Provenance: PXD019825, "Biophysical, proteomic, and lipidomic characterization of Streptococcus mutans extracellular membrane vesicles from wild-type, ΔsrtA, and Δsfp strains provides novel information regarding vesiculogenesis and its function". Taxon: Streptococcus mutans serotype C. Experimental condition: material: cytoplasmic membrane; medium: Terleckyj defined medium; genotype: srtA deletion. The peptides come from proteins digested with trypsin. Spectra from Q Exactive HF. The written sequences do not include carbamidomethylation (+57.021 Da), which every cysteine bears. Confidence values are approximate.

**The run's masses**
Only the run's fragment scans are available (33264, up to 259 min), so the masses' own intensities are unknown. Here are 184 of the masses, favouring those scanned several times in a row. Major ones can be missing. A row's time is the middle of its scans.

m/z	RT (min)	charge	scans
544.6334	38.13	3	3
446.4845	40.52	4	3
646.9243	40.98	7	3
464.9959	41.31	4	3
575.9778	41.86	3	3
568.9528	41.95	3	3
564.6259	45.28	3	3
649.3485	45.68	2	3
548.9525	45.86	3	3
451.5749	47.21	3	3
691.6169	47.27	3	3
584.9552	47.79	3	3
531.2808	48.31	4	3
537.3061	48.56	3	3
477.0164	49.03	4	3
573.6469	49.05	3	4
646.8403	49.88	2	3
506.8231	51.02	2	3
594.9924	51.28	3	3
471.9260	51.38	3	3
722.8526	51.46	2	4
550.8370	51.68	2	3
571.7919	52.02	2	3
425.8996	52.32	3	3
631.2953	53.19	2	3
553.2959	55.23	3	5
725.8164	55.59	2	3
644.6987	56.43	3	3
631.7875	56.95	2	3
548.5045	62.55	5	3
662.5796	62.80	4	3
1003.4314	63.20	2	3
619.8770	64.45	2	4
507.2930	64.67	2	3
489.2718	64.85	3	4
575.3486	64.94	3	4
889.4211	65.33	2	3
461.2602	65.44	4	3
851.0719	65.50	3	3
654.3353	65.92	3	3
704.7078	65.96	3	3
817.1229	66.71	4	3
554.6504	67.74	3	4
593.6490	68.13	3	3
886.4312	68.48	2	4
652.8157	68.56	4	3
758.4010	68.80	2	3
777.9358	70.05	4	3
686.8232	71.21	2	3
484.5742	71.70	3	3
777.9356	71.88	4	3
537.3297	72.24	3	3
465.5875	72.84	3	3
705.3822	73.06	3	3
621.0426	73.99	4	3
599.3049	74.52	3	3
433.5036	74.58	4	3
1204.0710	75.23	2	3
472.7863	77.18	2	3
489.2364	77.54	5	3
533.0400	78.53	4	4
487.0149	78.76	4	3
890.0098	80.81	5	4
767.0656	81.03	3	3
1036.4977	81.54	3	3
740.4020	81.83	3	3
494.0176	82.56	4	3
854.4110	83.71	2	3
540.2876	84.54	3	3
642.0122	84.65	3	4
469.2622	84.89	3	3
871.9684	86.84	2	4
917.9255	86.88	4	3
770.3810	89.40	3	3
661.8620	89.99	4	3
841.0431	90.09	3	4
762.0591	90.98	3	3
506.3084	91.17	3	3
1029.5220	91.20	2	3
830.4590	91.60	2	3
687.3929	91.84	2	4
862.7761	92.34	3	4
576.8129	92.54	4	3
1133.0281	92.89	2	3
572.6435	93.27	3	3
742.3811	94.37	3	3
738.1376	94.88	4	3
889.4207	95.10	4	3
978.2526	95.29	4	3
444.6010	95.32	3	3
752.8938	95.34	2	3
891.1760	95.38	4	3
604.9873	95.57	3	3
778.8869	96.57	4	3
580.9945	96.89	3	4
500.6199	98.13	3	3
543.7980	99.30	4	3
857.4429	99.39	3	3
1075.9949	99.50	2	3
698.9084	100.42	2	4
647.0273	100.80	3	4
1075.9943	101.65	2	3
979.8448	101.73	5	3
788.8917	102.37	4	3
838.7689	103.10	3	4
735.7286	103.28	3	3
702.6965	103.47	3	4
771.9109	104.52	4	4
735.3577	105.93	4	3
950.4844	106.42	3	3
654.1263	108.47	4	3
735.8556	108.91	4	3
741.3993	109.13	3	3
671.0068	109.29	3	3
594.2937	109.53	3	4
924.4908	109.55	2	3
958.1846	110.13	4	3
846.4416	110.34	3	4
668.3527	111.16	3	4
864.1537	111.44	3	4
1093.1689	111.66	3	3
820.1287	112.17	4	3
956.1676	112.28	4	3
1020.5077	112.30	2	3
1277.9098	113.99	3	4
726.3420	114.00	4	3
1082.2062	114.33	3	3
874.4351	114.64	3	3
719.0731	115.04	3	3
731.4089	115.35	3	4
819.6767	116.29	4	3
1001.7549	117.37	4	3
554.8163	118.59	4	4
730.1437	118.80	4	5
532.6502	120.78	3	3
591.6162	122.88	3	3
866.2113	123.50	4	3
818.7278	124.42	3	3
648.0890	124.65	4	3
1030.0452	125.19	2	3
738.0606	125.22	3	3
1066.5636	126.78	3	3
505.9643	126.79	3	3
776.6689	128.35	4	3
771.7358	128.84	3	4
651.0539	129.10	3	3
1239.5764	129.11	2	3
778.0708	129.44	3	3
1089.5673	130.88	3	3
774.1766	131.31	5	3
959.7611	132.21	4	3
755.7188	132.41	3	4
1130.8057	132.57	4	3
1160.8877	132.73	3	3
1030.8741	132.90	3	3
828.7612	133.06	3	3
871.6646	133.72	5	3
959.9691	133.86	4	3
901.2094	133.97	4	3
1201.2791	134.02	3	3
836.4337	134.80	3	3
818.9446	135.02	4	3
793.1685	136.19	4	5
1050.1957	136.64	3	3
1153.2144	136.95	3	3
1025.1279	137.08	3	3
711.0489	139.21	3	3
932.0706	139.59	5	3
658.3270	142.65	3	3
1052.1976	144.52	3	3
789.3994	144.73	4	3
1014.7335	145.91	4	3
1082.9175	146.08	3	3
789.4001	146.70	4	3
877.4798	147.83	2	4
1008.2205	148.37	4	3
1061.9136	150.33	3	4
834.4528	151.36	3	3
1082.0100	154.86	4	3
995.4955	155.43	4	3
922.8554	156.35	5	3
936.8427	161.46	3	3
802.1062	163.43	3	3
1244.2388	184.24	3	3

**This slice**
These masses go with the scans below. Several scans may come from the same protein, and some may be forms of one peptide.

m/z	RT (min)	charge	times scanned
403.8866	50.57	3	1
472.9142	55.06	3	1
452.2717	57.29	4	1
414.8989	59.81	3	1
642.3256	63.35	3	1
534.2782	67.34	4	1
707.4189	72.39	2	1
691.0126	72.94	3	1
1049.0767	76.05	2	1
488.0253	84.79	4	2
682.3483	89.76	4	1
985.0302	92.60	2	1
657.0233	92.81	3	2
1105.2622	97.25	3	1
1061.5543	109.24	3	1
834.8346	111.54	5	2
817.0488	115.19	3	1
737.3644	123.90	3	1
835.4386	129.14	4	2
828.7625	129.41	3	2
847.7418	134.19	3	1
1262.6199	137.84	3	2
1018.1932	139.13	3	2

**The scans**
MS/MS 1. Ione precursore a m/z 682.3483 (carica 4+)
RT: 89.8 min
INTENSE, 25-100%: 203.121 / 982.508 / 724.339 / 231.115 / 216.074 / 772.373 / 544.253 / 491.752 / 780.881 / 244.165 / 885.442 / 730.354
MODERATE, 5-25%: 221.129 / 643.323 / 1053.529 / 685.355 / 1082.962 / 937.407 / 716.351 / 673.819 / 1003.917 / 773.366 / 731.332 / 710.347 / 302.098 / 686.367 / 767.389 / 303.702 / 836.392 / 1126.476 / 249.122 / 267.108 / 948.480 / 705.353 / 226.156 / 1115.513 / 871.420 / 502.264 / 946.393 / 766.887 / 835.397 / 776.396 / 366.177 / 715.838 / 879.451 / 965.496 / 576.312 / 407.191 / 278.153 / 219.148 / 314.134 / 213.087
Possible peptides:
1. TPN(+0.98)GELGVLANHENLIAPLEVHEMK - good, 85%
From: ATP synthase epsilon chain (atpC, P95790)
Peaks accounted for:
y2	278.153
y3	407.191
y4	544.253
y5	643.323
y6	772.373
y7	885.442
y8	982.508
y8^2	491.752
y9	1053.529
y18^3	686.367
b3	314.134
b14^2	724.339
b15^2	780.881
b14-NH3^2	715.838
int N(+0.98)GE	302.098
int EVH	366.177
int PLEVH	576.312
int PLEVHE	705.353

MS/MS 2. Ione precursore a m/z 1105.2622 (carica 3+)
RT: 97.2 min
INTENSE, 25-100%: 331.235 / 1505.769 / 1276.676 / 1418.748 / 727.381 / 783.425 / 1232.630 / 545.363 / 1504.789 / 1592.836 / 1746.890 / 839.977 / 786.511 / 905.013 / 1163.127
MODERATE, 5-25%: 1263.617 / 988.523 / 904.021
Possible peptides:
1. KNQEFINIVTHQLLQSGKSDEDIQTILAK isolated at M+3 - tentative, 55%
2. KNQEFINIVTHQLLQ(+0.98)SGKSDEDIQTILAK isolated at M+2 - speculative, 20%
3. KNQEFIN(+0.98)IVTHQLLQSGKSDEDIQTILAK isolated at M+2 - speculative, 10%
Deamidation and a 13C precursor both add about 1 Da.
From: DUF1129 domain-containing protein (IGS65_009185, A0AAX1K249), if the peptide is right
Peaks accounted for (best match):
y3	331.235
y5	545.363
y7	786.511
y11	1232.630
y14	1504.789
b13^2	783.425
b14^2	839.977

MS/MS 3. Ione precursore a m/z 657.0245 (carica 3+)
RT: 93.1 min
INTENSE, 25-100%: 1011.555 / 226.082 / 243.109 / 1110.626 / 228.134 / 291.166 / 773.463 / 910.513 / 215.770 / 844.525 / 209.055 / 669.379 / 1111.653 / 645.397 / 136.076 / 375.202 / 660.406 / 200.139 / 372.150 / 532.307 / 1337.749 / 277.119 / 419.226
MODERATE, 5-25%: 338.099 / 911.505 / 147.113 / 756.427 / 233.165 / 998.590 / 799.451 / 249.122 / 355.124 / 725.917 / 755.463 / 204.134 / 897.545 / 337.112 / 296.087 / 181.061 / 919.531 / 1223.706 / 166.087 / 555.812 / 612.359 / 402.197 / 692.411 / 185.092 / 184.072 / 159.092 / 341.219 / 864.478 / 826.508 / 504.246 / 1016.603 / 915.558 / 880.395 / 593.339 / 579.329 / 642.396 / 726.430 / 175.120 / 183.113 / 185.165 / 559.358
Possible peptides:
1. NQEFINIVTHQLLQSGK - firm, 99%
From: DUF1129 domain-containing protein (IGS65_009185, A0AAX1K249)
Peaks accounted for:
y1	147.113
y2	204.134
y3	291.166
y4	419.226
y5	532.307
y6	645.397
y8	910.513
y9	1011.555
y10	1110.626
y10^2	555.812
y11	1223.706
y11^2	612.359
y12	1337.749
y12^2	669.379
y13^2	725.917
y14^2	799.451
b2	243.109
b3	372.150
y4-NH3	402.197
y7-NH3	756.427
b2-NH3	226.082
b3-NH3	355.124
int IN-CO	200.139
int IN	228.134
int EF-CO	249.122
int EF	277.119
int INI	341.219
int FIN	375.202
int EFIN	504.246

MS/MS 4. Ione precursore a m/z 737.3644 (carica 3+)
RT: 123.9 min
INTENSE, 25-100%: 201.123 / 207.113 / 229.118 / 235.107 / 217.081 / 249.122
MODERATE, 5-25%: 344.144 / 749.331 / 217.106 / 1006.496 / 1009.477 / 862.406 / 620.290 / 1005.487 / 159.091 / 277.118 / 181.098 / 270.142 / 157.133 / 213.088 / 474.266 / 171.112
Possible peptides:
1. SFLGAPTAWAAQFIETEQN(+0.98)K - tentative, 60%
2. SFLGAPTAWAAQFIETEQ(+0.98)NK - speculative, 25%
Too few site-determining ions to place the modification firmly.
From: DUF1129 domain-containing protein (IGS65_009185, A0AAX1K249)
Peaks accounted for (best match):
y5	620.290
y6	749.331
y7	862.406
y8	1009.477
b2	235.107
a2	207.113
int APT	270.142
Imm-W	159.091

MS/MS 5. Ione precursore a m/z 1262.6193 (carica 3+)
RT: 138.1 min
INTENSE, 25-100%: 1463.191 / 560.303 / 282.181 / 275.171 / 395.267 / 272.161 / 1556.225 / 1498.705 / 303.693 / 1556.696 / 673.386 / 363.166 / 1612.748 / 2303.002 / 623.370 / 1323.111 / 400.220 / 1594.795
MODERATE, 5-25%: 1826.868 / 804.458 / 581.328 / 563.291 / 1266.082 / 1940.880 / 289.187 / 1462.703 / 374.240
Possible peptides:
1. SLAQYLDAPIAIIDYAQDDDSSREEGYIIGEVAGK - good, 90%
From: Putative ribose-phosphate pyrophosphokinase 2 (prs2, Q8DU94)
Peaks accounted for:
y3	275.171
y4	374.240
y6	560.303
y7	673.386
y15	1594.795
y27^2	1462.703
b3	272.161
b4	400.220
b5	563.291
int API	282.181
int AQY	363.166
int PIAI	395.267

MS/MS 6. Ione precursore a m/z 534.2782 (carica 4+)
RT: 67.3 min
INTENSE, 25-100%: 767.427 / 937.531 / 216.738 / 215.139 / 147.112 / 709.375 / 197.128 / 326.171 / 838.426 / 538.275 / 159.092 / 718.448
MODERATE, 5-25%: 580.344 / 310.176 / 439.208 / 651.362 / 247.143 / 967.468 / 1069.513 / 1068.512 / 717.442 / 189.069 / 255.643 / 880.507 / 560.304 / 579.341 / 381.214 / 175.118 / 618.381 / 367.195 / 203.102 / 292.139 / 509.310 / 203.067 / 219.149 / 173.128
Possible peptides:
1. EITPGHFVLATEEEAKAYK isolated at M+1 - firm, 99%
From: Oligopeptide transport ATP-binding protein OppF (oppF, P72479)
Peaks accounted for:
y1	147.112
y2	310.176
y3	381.214
y4	509.310
y5	580.344
y6	709.375
y7	838.426
y8	967.468
y9	1068.512
b3-H2O	326.171
a2	215.139
int PGH	292.139
int PGHF	439.208
int PGHFV	538.275
int PGHFVL	651.362
y9 M+1	1069.513

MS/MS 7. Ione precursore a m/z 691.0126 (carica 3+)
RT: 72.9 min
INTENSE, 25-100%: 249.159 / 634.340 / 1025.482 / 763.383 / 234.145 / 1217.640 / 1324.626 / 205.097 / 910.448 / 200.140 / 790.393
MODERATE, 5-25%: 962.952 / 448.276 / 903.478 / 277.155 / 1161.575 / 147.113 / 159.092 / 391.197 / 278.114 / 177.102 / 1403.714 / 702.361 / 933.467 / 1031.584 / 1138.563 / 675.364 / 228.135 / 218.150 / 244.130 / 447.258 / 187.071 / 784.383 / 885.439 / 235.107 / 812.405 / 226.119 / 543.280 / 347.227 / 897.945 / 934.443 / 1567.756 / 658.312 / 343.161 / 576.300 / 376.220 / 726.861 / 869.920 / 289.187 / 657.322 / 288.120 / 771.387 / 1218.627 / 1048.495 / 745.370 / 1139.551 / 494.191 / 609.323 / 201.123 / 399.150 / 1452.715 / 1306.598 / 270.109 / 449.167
Possible peptides:
1. LYNIDKGEIDFEGETISK - firm, 99%
From: Oligopeptide transport ATP-binding protein OppF (oppF, P72479)
Peaks accounted for:
y1	147.113
y2	234.145
y3	347.227
y4	448.276
y6	634.340
y7	763.383
y8	910.448
y9	1025.482
y10	1138.563
y12	1324.626
y13	1452.715
y13^2	726.861
y14	1567.756
y14^2	784.383
y16^2	897.945
b2	277.155
b3	391.197
b8	933.467
b10	1161.575
b17^2	962.952
y7-H2O	745.370
y12-H2O	1306.598
a2	249.159
int GE	187.071
int NI-CO	200.140
int IS	201.123
int NI	228.135
int DK	244.130
int GET-H2O	270.109
int YN	278.114
int GET	288.120
int NID	343.161
Probable co-eluting peptide: FGEDGYWGEKLDVEASAAK/3 at m/z 691.32, with b2 205.097, y2 218.150, y3 289.187, y4 376.220, y5 447.258, b4 449.167, y6 576.300, y7 675.364, y8 790.393, y9 903.478, y12 1217.640, y13 1403.714

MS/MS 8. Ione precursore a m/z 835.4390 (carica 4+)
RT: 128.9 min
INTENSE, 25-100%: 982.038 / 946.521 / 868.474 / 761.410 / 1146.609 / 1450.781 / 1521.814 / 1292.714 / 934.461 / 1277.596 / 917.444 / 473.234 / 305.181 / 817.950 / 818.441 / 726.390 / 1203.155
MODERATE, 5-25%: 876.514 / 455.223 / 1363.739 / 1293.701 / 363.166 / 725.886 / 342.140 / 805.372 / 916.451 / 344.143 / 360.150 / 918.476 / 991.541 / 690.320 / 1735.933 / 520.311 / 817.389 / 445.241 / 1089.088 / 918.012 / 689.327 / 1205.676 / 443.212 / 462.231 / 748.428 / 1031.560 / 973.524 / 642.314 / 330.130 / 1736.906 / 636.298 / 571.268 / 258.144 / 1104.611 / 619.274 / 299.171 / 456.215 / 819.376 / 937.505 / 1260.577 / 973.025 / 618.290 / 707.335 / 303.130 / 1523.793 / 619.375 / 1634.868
Possible peptides:
1. SNTGIYAQVIDDVAGVTLASASTLDKEVSKGTK - firm, 99%
From: Large ribosomal subunit protein uL18 (rplR, Q8DS29)
Peaks accounted for:
y3	305.181
y5	520.311
y6	619.375
y7	748.428
y8	876.514
y9	991.541
y10	1104.611
y11	1205.676
y12	1292.714
y13	1363.739
y14	1450.781
y14^2	725.886
y15	1521.814
y15^2	761.410
y16	1634.868
y16^2	817.950
y17	1735.933
y17^2	868.474
y18^2	918.012
y19^2	946.521
y20^2	982.038
y21^2	1031.560
y22^2	1089.088
y22^3	726.390
y23^2	1146.609
y24^2	1203.155
b3	303.130
b4	360.150
b5	473.234
b6	636.298
b7	707.335
b9	934.461
b12	1277.596
y9-H2O	973.524
y19-H2O^2	937.505
y20-H2O^2	973.025
b4-H2O	342.140
b5-H2O	455.223
b5-NH3	456.215
b6-H2O	618.290
b6-NH3	619.274
b7-H2O	689.327
b7-NH3	690.320
b8-H2O	817.389
b9-H2O	916.451
b9-NH3	917.444
b12-NH3	1260.577
a5	445.241
int KE	258.144
int AQV	299.171
int DDV	330.130
int IDD	344.143
int YAQ	363.166
int VIDD	443.212
int YAQV	462.231

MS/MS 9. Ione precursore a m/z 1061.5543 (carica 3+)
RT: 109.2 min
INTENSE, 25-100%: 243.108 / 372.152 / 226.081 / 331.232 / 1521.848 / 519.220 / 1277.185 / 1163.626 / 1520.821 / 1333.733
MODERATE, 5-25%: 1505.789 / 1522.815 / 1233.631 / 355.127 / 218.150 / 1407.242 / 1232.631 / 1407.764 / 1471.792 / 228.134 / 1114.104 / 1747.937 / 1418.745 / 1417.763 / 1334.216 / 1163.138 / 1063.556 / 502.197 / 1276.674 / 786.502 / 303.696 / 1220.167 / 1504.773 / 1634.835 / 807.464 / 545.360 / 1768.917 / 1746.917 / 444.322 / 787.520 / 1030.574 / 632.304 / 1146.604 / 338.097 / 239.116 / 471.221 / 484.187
Relative to scan 3, this peptide measures about 1213.59 Da heavier. Recurring here: that scan's b2 and b3. Moved by the same mass: scan 3's y3 to 1504.773 (y14 here).
Possible peptides:
1. NQEFINIVTHQLLQSGKSDEDIQTILAK - good, 90%
From: DUF1129 domain-containing protein (IGS65_009185, A0AAX1K249)
Peaks accounted for:
y2	218.150
y3	331.232
y4	444.322
y5	545.360
y7	786.502
y9	1030.574
y11	1232.631
y13	1417.763
y14	1504.773
b2	243.108
b3	372.152
b4	519.220
b5	632.304
b2-NH3	226.081
b3-NH3	355.127
b4-NH3	502.197
b15-H2O	1747.937
int IN	228.134
y11 M+1	1233.631

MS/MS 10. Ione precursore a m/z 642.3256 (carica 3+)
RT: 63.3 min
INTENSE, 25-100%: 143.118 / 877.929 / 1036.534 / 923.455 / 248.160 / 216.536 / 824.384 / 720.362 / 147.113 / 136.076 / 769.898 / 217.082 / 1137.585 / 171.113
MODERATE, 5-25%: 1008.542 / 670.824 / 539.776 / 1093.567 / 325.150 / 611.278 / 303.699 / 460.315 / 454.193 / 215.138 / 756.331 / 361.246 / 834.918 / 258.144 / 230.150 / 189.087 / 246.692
Possible peptides:
1. GISEVVFDRGGYLYHGR - good, 90%
From: Large ribosomal subunit protein uL18 (rplR, Q8DS29)
Peaks accounted for:
y9^2	539.776
y11^2	670.824
y12^2	720.362
y13^2	769.898
y15^2	877.929
b2	171.113
b3	258.144
a2	143.118
a3	230.150
Imm-Y	136.076

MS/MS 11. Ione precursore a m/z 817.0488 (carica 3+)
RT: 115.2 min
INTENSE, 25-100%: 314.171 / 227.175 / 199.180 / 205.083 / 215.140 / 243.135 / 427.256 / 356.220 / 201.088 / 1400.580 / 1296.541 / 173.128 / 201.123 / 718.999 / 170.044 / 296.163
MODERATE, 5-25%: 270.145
Possible peptides:
1. ILEAISYYFNNGARPDDFGTGE - tentative, 60%
From: UDP-N-acetylglucosamine 2-epimerase (non-hydrolyzing) (wecB, A0AAX1K319), if the peptide is right
Peaks accounted for:
y2	205.083
b2	227.175
b3	356.220
b4	427.256
a2	199.180
int IS-CO	173.128
int EA	201.088
int IS	201.123
int LE-CO	215.140
int LE	243.135
int LEA	314.171

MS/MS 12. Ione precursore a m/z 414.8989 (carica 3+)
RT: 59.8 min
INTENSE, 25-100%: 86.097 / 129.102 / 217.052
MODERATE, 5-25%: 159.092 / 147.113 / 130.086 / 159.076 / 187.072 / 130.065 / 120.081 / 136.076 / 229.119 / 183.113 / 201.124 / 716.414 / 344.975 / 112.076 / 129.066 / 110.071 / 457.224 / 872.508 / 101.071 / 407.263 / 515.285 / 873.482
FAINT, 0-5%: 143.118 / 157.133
Possible peptides: no reliable match

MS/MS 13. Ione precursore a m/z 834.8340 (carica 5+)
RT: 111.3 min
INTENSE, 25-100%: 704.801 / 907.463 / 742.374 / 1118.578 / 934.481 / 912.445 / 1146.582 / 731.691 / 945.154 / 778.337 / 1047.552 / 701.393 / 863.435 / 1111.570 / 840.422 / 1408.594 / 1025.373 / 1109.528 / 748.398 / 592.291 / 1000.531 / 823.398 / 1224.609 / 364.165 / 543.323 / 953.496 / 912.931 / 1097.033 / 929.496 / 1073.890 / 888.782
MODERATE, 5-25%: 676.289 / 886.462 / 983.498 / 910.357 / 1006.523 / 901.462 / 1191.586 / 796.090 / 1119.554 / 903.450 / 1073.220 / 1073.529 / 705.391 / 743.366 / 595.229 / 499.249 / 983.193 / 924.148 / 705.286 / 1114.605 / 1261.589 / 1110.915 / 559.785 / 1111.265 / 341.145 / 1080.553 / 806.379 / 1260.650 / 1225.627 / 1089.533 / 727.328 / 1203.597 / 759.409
Possible peptides: unidentified

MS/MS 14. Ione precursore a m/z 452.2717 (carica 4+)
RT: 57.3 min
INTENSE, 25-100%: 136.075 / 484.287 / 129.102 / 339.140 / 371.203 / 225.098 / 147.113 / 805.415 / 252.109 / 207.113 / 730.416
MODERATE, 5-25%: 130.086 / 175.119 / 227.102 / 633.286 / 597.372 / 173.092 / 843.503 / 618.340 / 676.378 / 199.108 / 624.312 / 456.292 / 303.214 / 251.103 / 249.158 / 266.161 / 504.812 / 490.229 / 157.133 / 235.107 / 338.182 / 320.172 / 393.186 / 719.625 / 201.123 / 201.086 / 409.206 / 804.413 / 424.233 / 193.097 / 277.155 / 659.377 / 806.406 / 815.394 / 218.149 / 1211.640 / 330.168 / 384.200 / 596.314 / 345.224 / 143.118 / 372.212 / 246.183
Possible peptides:
1. VRDIIAEGLDVHKLVK isolated at M+1 - good, 90%
From: Oligopeptide transport ATP-binding protein OppF (oppF, P72479)
Peaks accounted for:
y1	147.113
y2	246.183
y9^2	504.812
b3	371.203
b4	484.287
b5	597.372
y1-H2O	129.102
y1-NH3	130.086
a4	456.292

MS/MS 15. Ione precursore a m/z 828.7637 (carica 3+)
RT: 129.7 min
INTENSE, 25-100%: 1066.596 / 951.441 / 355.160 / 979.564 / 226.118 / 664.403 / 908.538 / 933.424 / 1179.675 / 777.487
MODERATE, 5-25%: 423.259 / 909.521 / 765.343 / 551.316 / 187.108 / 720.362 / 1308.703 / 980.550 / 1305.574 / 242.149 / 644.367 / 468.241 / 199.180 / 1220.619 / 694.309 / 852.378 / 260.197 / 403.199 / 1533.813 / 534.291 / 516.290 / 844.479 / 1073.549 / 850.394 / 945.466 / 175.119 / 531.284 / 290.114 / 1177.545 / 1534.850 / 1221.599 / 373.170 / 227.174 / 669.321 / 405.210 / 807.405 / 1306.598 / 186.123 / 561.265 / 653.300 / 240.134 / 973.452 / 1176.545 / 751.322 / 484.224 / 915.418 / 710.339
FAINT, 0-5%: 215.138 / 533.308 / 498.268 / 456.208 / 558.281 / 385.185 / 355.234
Possible peptides:
1. LIAYVSQDNFLFNDSILENIR - good, 90%
From: ABC transporter ATP-binding protein (IGS65_002475, A0AAX1K4R3)
Peaks accounted for:
y1	175.119
y4	531.284
y5	644.367
y7	844.479
y9	1073.549
y10	1220.619
b2	227.174
a2	199.180
Probable co-eluting peptide: VSANGKEYTPQEISAMILQYLK/3 at m/z 828.43, with b2 187.108, y2 260.197, y3 423.259, y4 551.316, y10 1179.675, y13 1533.813

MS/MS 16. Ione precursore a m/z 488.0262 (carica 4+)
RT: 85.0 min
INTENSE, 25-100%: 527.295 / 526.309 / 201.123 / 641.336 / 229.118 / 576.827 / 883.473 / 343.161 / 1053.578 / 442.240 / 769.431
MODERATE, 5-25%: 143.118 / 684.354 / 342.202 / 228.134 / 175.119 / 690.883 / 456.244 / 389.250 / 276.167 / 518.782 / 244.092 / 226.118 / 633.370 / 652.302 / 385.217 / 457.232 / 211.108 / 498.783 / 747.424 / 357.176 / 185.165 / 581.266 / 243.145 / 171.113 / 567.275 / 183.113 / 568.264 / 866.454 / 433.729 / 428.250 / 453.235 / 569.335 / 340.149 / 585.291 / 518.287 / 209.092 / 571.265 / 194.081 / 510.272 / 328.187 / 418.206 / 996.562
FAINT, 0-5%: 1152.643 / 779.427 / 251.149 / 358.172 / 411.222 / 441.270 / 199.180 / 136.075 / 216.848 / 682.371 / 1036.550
Possible peptides:
1. VQDLLDLVGLNKDHLTR - firm, 99%
From: Oligopeptide transport ATP-binding protein OppF (oppF, P72479)
Peaks accounted for:
y1	175.119
y2	276.167
y3	389.250
y4	526.309
y5	641.336
y6	769.431
y6^2	385.217
y7	883.473
y7^2	442.240
y8	996.562
y8^2	498.783
y9	1053.578
y9^2	527.295
y10	1152.643
y10^2	576.827
y11^2	633.370
y12^2	690.883
y13^2	747.424
b2	228.134
b3	343.161
b4	456.244
b6	684.354
y7-NH3	866.454
y7-NH3^2	433.729
y9-NH3	1036.550
y9-H2O^2	518.287
y9-NH3^2	518.782
y12-NH3^2	682.371
b2-NH3	211.108
b7-H2O	779.427
a4	428.250
int GL-CO	143.118
int GL	171.113
int DL-CO	201.123
int DL	229.118
int NK	243.145
int QD	244.092
int HL	251.149
int DLV	328.187
int DLL	342.202
int QDL	357.176
int NKD	358.172
int LDLV	441.270
int DLLD	457.232

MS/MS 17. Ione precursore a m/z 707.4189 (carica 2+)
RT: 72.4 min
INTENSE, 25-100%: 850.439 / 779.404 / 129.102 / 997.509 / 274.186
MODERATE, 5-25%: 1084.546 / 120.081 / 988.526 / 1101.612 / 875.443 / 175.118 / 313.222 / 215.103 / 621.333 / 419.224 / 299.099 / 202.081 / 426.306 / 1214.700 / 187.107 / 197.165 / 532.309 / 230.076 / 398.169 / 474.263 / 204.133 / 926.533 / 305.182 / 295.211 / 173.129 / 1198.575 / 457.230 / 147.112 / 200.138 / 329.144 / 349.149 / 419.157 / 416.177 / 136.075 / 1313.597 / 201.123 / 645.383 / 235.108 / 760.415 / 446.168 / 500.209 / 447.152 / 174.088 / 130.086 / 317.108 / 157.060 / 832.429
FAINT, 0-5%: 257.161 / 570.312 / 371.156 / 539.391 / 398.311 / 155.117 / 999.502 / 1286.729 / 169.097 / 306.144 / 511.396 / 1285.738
Possible peptides:
1. KAILIDDILNTGK - firm, 99%
From: Putative ribose-phosphate pyrophosphokinase 2 (prs2, Q8DU94)
Peaks accounted for:
y1	147.112
y2	204.133
y3	305.182
y4	419.224
y5	532.309
y6	645.383
y7	760.415
y8	875.443
y9	988.526
y10	1101.612
y11	1214.700
y12	1285.738
b2	200.138
b3	313.222
b4	426.306
b5	539.391
y1-H2O	129.102
y1-NH3	130.086
y2-NH3	187.107
b3-H2O	295.211
a4	398.311
a5	511.396
int LIDD	457.230
Probable co-eluting peptide: VDNSFAASFAEVR/2 at m/z 706.84, with y1 175.118, b2 215.103, y2 274.186, b3 329.144, b4 416.177, y4 474.263, y5 621.333, y7 779.404, y8 850.439, y9 997.509, y10 1084.546, y11 1198.575

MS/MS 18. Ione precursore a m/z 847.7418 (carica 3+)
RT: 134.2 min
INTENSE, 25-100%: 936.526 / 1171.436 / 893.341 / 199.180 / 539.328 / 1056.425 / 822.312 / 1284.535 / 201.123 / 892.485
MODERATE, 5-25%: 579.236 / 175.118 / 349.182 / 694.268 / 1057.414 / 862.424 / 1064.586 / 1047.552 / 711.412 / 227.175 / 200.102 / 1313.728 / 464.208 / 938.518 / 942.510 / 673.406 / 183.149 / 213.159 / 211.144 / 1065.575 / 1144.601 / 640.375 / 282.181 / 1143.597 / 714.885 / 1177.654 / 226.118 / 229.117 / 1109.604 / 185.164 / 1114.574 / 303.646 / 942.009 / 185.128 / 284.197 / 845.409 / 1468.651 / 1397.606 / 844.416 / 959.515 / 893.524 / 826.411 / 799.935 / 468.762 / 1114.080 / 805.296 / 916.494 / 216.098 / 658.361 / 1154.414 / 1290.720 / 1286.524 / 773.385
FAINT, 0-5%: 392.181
Possible peptides:
1. SLAQYLDAPIAIIDYAQDDDSSR isolated at M+1 - firm, 99%
From: Putative ribose-phosphate pyrophosphokinase 2 (prs2, Q8DU94)
Peaks accounted for:
y1	175.118
y3	349.182
y4	464.208
y5	579.236
y6	694.268
y7	822.312
y9	1056.425
y10	1171.436
y11	1284.535
y12	1397.606
y13	1468.651
b2	201.123
b8	862.424
b11	1143.597
y7-NH3	805.296
y10-NH3	1154.414
b6-H2O	658.361
b7-H2O	773.385
b8-H2O	844.416
b8-NH3	845.409
int API	282.181
int YLD	392.181
b11 M+1	1144.601

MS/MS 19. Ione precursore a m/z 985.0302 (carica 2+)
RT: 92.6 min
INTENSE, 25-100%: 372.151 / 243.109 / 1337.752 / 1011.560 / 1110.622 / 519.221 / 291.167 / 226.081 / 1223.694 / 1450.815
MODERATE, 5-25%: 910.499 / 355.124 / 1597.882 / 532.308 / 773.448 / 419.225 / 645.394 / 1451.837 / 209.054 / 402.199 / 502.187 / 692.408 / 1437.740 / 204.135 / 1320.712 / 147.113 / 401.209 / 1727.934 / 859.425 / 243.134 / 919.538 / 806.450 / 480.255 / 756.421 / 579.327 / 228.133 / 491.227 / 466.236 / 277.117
The same neutral mass as scan 3, in a different charge state and at about the same time. The peaks in common include that scan's y4, y5, y6, y8, y9, y10, y11 and y12.
Possible peptides:
1. NQEFINIVTHQLLQSGK - firm, 99%
From: DUF1129 domain-containing protein (IGS65_009185, A0AAX1K249)
Peaks accounted for:
y1	147.113
y2	204.135
y3	291.167
y4	419.225
y5	532.308
y6	645.394
y7	773.448
y8	910.499
y9	1011.560
y10	1110.622
y11	1223.694
y12	1337.752
y13	1450.815
y14	1597.882
b2	243.109
b3	372.151
b4	519.221
b7	859.425
b12	1437.740
y4-H2O	401.209
y4-NH3	402.199
y7-NH3	756.421
y12-NH3	1320.712
b2-NH3	226.081
b3-NH3	355.124
b4-NH3	502.187
a4	491.227
int IN	228.133
int EF	277.117
int VTHQ	466.236
int THQL	480.255

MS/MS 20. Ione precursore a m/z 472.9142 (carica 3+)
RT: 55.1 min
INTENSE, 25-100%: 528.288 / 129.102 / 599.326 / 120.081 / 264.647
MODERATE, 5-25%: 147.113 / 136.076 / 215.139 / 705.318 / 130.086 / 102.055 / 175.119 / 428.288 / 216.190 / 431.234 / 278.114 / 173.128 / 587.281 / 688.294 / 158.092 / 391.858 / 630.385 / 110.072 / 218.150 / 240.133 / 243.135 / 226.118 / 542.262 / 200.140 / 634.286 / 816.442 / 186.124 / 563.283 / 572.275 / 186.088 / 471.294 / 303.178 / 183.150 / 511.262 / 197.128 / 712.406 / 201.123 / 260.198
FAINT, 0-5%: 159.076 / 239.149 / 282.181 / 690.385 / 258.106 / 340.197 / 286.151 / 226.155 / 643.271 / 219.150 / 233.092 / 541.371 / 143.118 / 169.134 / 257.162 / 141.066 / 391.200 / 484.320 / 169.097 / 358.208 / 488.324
Possible peptides:
1. YNIENALAPQQR - firm, 99%
From: DUF1129 domain-containing protein (IGS65_009185, A0AAX1K249)
Peaks accounted for:
y1	175.119
y2	303.178
y3	431.234
y4	528.288
y4^2	264.647
y5	599.326
y6	712.406
b2	278.114
b3	391.200
b5	634.286
b6	705.318
y1-NH3	158.092
y2-NH3	286.151
y4-NH3	511.262
b6-NH3	688.294
int AP	169.097
int NA	186.088
int IE-CO	215.139
int PQ	226.118
int IE	243.135
int LAP	282.181
Imm-E	102.055
Imm-Y	136.076

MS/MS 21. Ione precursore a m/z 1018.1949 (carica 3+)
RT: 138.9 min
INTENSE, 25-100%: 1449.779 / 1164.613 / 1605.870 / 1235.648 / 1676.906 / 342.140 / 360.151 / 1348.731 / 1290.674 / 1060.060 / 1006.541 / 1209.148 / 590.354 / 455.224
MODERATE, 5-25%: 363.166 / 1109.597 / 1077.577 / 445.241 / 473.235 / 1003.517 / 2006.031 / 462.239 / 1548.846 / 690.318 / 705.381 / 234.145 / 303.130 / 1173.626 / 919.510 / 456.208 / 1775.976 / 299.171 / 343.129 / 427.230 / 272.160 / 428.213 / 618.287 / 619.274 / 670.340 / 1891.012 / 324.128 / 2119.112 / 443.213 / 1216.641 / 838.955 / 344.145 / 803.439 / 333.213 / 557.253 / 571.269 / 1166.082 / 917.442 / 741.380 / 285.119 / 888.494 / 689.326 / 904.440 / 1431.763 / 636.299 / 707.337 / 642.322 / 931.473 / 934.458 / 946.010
Against scan 8, the neutral mass is about 286.16 Da lighter. Shared peaks include that scan's b3, b4, b5, b6, b7 and b9. Shifted by that mass: that scan's y5 to 234.145 (y2 here), y6 to 333.213 (y3 here), y8 to 590.354 (y5 here), y9 to 705.381 (y6 here), y11 to 919.510 (y8 here).
Possible peptides:
1. SNTGIYAQVIDDVAGVTLASASTLDKEVSK - firm, 99%
From: Large ribosomal subunit protein uL18 (rplR, Q8DS29)
Peaks accounted for:
y2	234.145
y3	333.213
y5	590.354
y6	705.381
y8	919.510
y9	1006.541
y10	1077.577
y11	1164.613
y12	1235.648
y13	1348.731
y14	1449.779
y15	1548.846
y16	1605.870
y16^2	803.439
y17	1676.906
y17^2	838.955
y18	1775.976
y18^2	888.494
y19	1891.012
y19^2	946.010
y20	2006.031
y20^2	1003.517
y21	2119.112
y21^2	1060.060
y22^2	1109.597
y23^2	1173.626
y24^2	1209.148
y25^2	1290.674
b3	303.130
b4	360.151
b5	473.235
b6	636.299
b7	707.337
b9	934.458
y14-H2O	1431.763
b3-H2O	285.119
b4-H2O	342.140
b4-NH3	343.129
b5-H2O	455.224
b5-NH3	456.208
b6-H2O	618.287
b6-NH3	619.274
b7-H2O	689.326
b9-NH3	917.442
a5	445.241
int TGI	272.160
int AQV	299.171
int IDD	344.145
int YAQ	363.166
int VIDD	443.213

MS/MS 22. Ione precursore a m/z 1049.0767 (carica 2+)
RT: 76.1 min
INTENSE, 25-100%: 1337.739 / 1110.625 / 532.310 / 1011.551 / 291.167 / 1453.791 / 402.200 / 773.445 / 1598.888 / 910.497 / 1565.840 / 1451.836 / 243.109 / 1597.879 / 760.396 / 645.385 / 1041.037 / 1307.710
Compared with scan 3, this peptide measures about 128.09 Da heavier. The peaks in common include that scan's y3, y5, y6, y8, y9, y10 and y12.
Possible peptides:
1. KNQEFINIVTHQLLQSGK - firm, 99%
From: DUF1129 domain-containing protein (IGS65_009185, A0AAX1K249)
Peaks accounted for:
y3	291.167
y5	532.310
y6	645.385
y7	773.445
y8	910.497
y9	1011.551
y10	1110.625
y12	1337.739
y14	1597.879
b6	760.396
b13	1565.840
y4-NH3	402.200
int NQ	243.109
y14 M+1	1598.888

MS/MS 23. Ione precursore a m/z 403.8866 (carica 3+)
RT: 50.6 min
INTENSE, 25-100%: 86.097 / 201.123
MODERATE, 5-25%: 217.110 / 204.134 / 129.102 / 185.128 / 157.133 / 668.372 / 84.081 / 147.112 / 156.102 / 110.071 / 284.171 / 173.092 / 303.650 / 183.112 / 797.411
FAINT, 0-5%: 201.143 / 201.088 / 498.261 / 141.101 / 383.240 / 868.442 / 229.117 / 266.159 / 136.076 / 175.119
Possible peptides:
1. DIIAEGLDVHK - firm, 99%
From: Oligopeptide transport ATP-binding protein OppF (oppF, P72479)
Peaks accounted for:
y1	147.112
y2	284.171
y3	383.240
y4	498.261
y6	668.372
y7	797.411
y8	868.442
b2	229.117
y1-H2O	129.102
y2-H2O	266.159
a2	201.123
int IA-CO	157.133
int AE-CO	173.092
int IA	185.128
int AE	201.088
Imm-K-NH3	84.081
Imm-L/I	86.097
Imm-H	110.071

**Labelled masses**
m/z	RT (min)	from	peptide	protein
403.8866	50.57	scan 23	DIIAEGLDVHK	oppF
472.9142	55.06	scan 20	YNIENALAPQQR	DUF1129 domain-containing protein (A0AAX1K249)
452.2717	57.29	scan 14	VRDIIAEGLDVHKLVK isolated at M+1	oppF
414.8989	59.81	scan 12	not assigned	-
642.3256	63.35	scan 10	GISEVVFDRGGYLYHGR	rplR
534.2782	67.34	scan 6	EITPGHFVLATEEEAKAYK isolated at M+1	oppF
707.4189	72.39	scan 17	KAILIDDILNTGK	prs2
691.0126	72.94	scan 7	LYNIDKGEIDFEGETISK	oppF
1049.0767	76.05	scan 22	KNQEFINIVTHQLLQSGK	DUF1129 domain-containing protein (A0AAX1K249)
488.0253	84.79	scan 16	VQDLLDLVGLNKDHLTR	oppF
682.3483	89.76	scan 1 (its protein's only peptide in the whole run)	TPN(+0.98)GELGVLANHENLIAPLEVHEMK	atpC (rests on one peptide)
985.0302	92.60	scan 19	NQEFINIVTHQLLQSGK	DUF1129 domain-containing protein (A0AAX1K249)
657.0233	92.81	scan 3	NQEFINIVTHQLLQSGK	DUF1129 domain-containing protein (A0AAX1K249)
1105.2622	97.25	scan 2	KNQEFINIVTHQLLQSGKSDEDIQTILAK isolated at M+3 (uncertain)	DUF1129 domain-containing protein (A0AAX1K249), if the peptide is right
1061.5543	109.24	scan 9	NQEFINIVTHQLLQSGKSDEDIQTILAK	DUF1129 domain-containing protein (A0AAX1K249)
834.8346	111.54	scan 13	not assigned	-
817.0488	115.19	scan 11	ILEAISYYFNNGARPDDFGTGE (uncertain)	wecB, if the peptide is right
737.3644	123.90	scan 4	SFLGAPTAWAAQFIETEQN(+0.98)K (site uncertain)	DUF1129 domain-containing protein (A0AAX1K249)
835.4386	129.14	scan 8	SNTGIYAQVIDDVAGVTLASASTLDKEVSKGTK	rplR
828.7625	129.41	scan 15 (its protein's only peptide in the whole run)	LIAYVSQDNFLFNDSILENIR	ABC transporter ATP-binding protein (A0AAX1K4R3) (rests on one peptide)
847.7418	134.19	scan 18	SLAQYLDAPIAIIDYAQDDDSSR isolated at M+1	prs2
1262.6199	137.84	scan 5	SLAQYLDAPIAIIDYAQDDDSSREEGYIIGEVAGK	prs2
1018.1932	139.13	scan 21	SNTGIYAQVIDDVAGVTLASASTLDKEVSK	rplR

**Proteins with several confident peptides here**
- Scans 3, 4, 9, 19, 20 and 22: 5 peptides of DUF1129 domain-containing protein (IGS65_009185, A0AAX1K249). These scans cover residues 9-37, 54-73 and 208-219 of its 220 residues. Scan 2 may belong here too.
- Scans 5, 17 and 18: 3 peptides of Putative ribose-phosphate pyrophosphokinase 2 (prs2, Q8DU94). These scans cover residues 186-233 of its 326 residues.
- Scans 6, 7, 14, 16 and 23: 5 peptides of Oligopeptide transport ATP-binding protein OppF (oppF, P72479). These scans cover residues 62-79, 109-124, 133-149 and 288-306 of its 308 residues.
- Scans 8, 10 and 21: 3 peptides of Large ribosomal subunit protein uL18 (rplR, Q8DS29). These scans cover residues 36-68 and 87-103 of its 118 residues.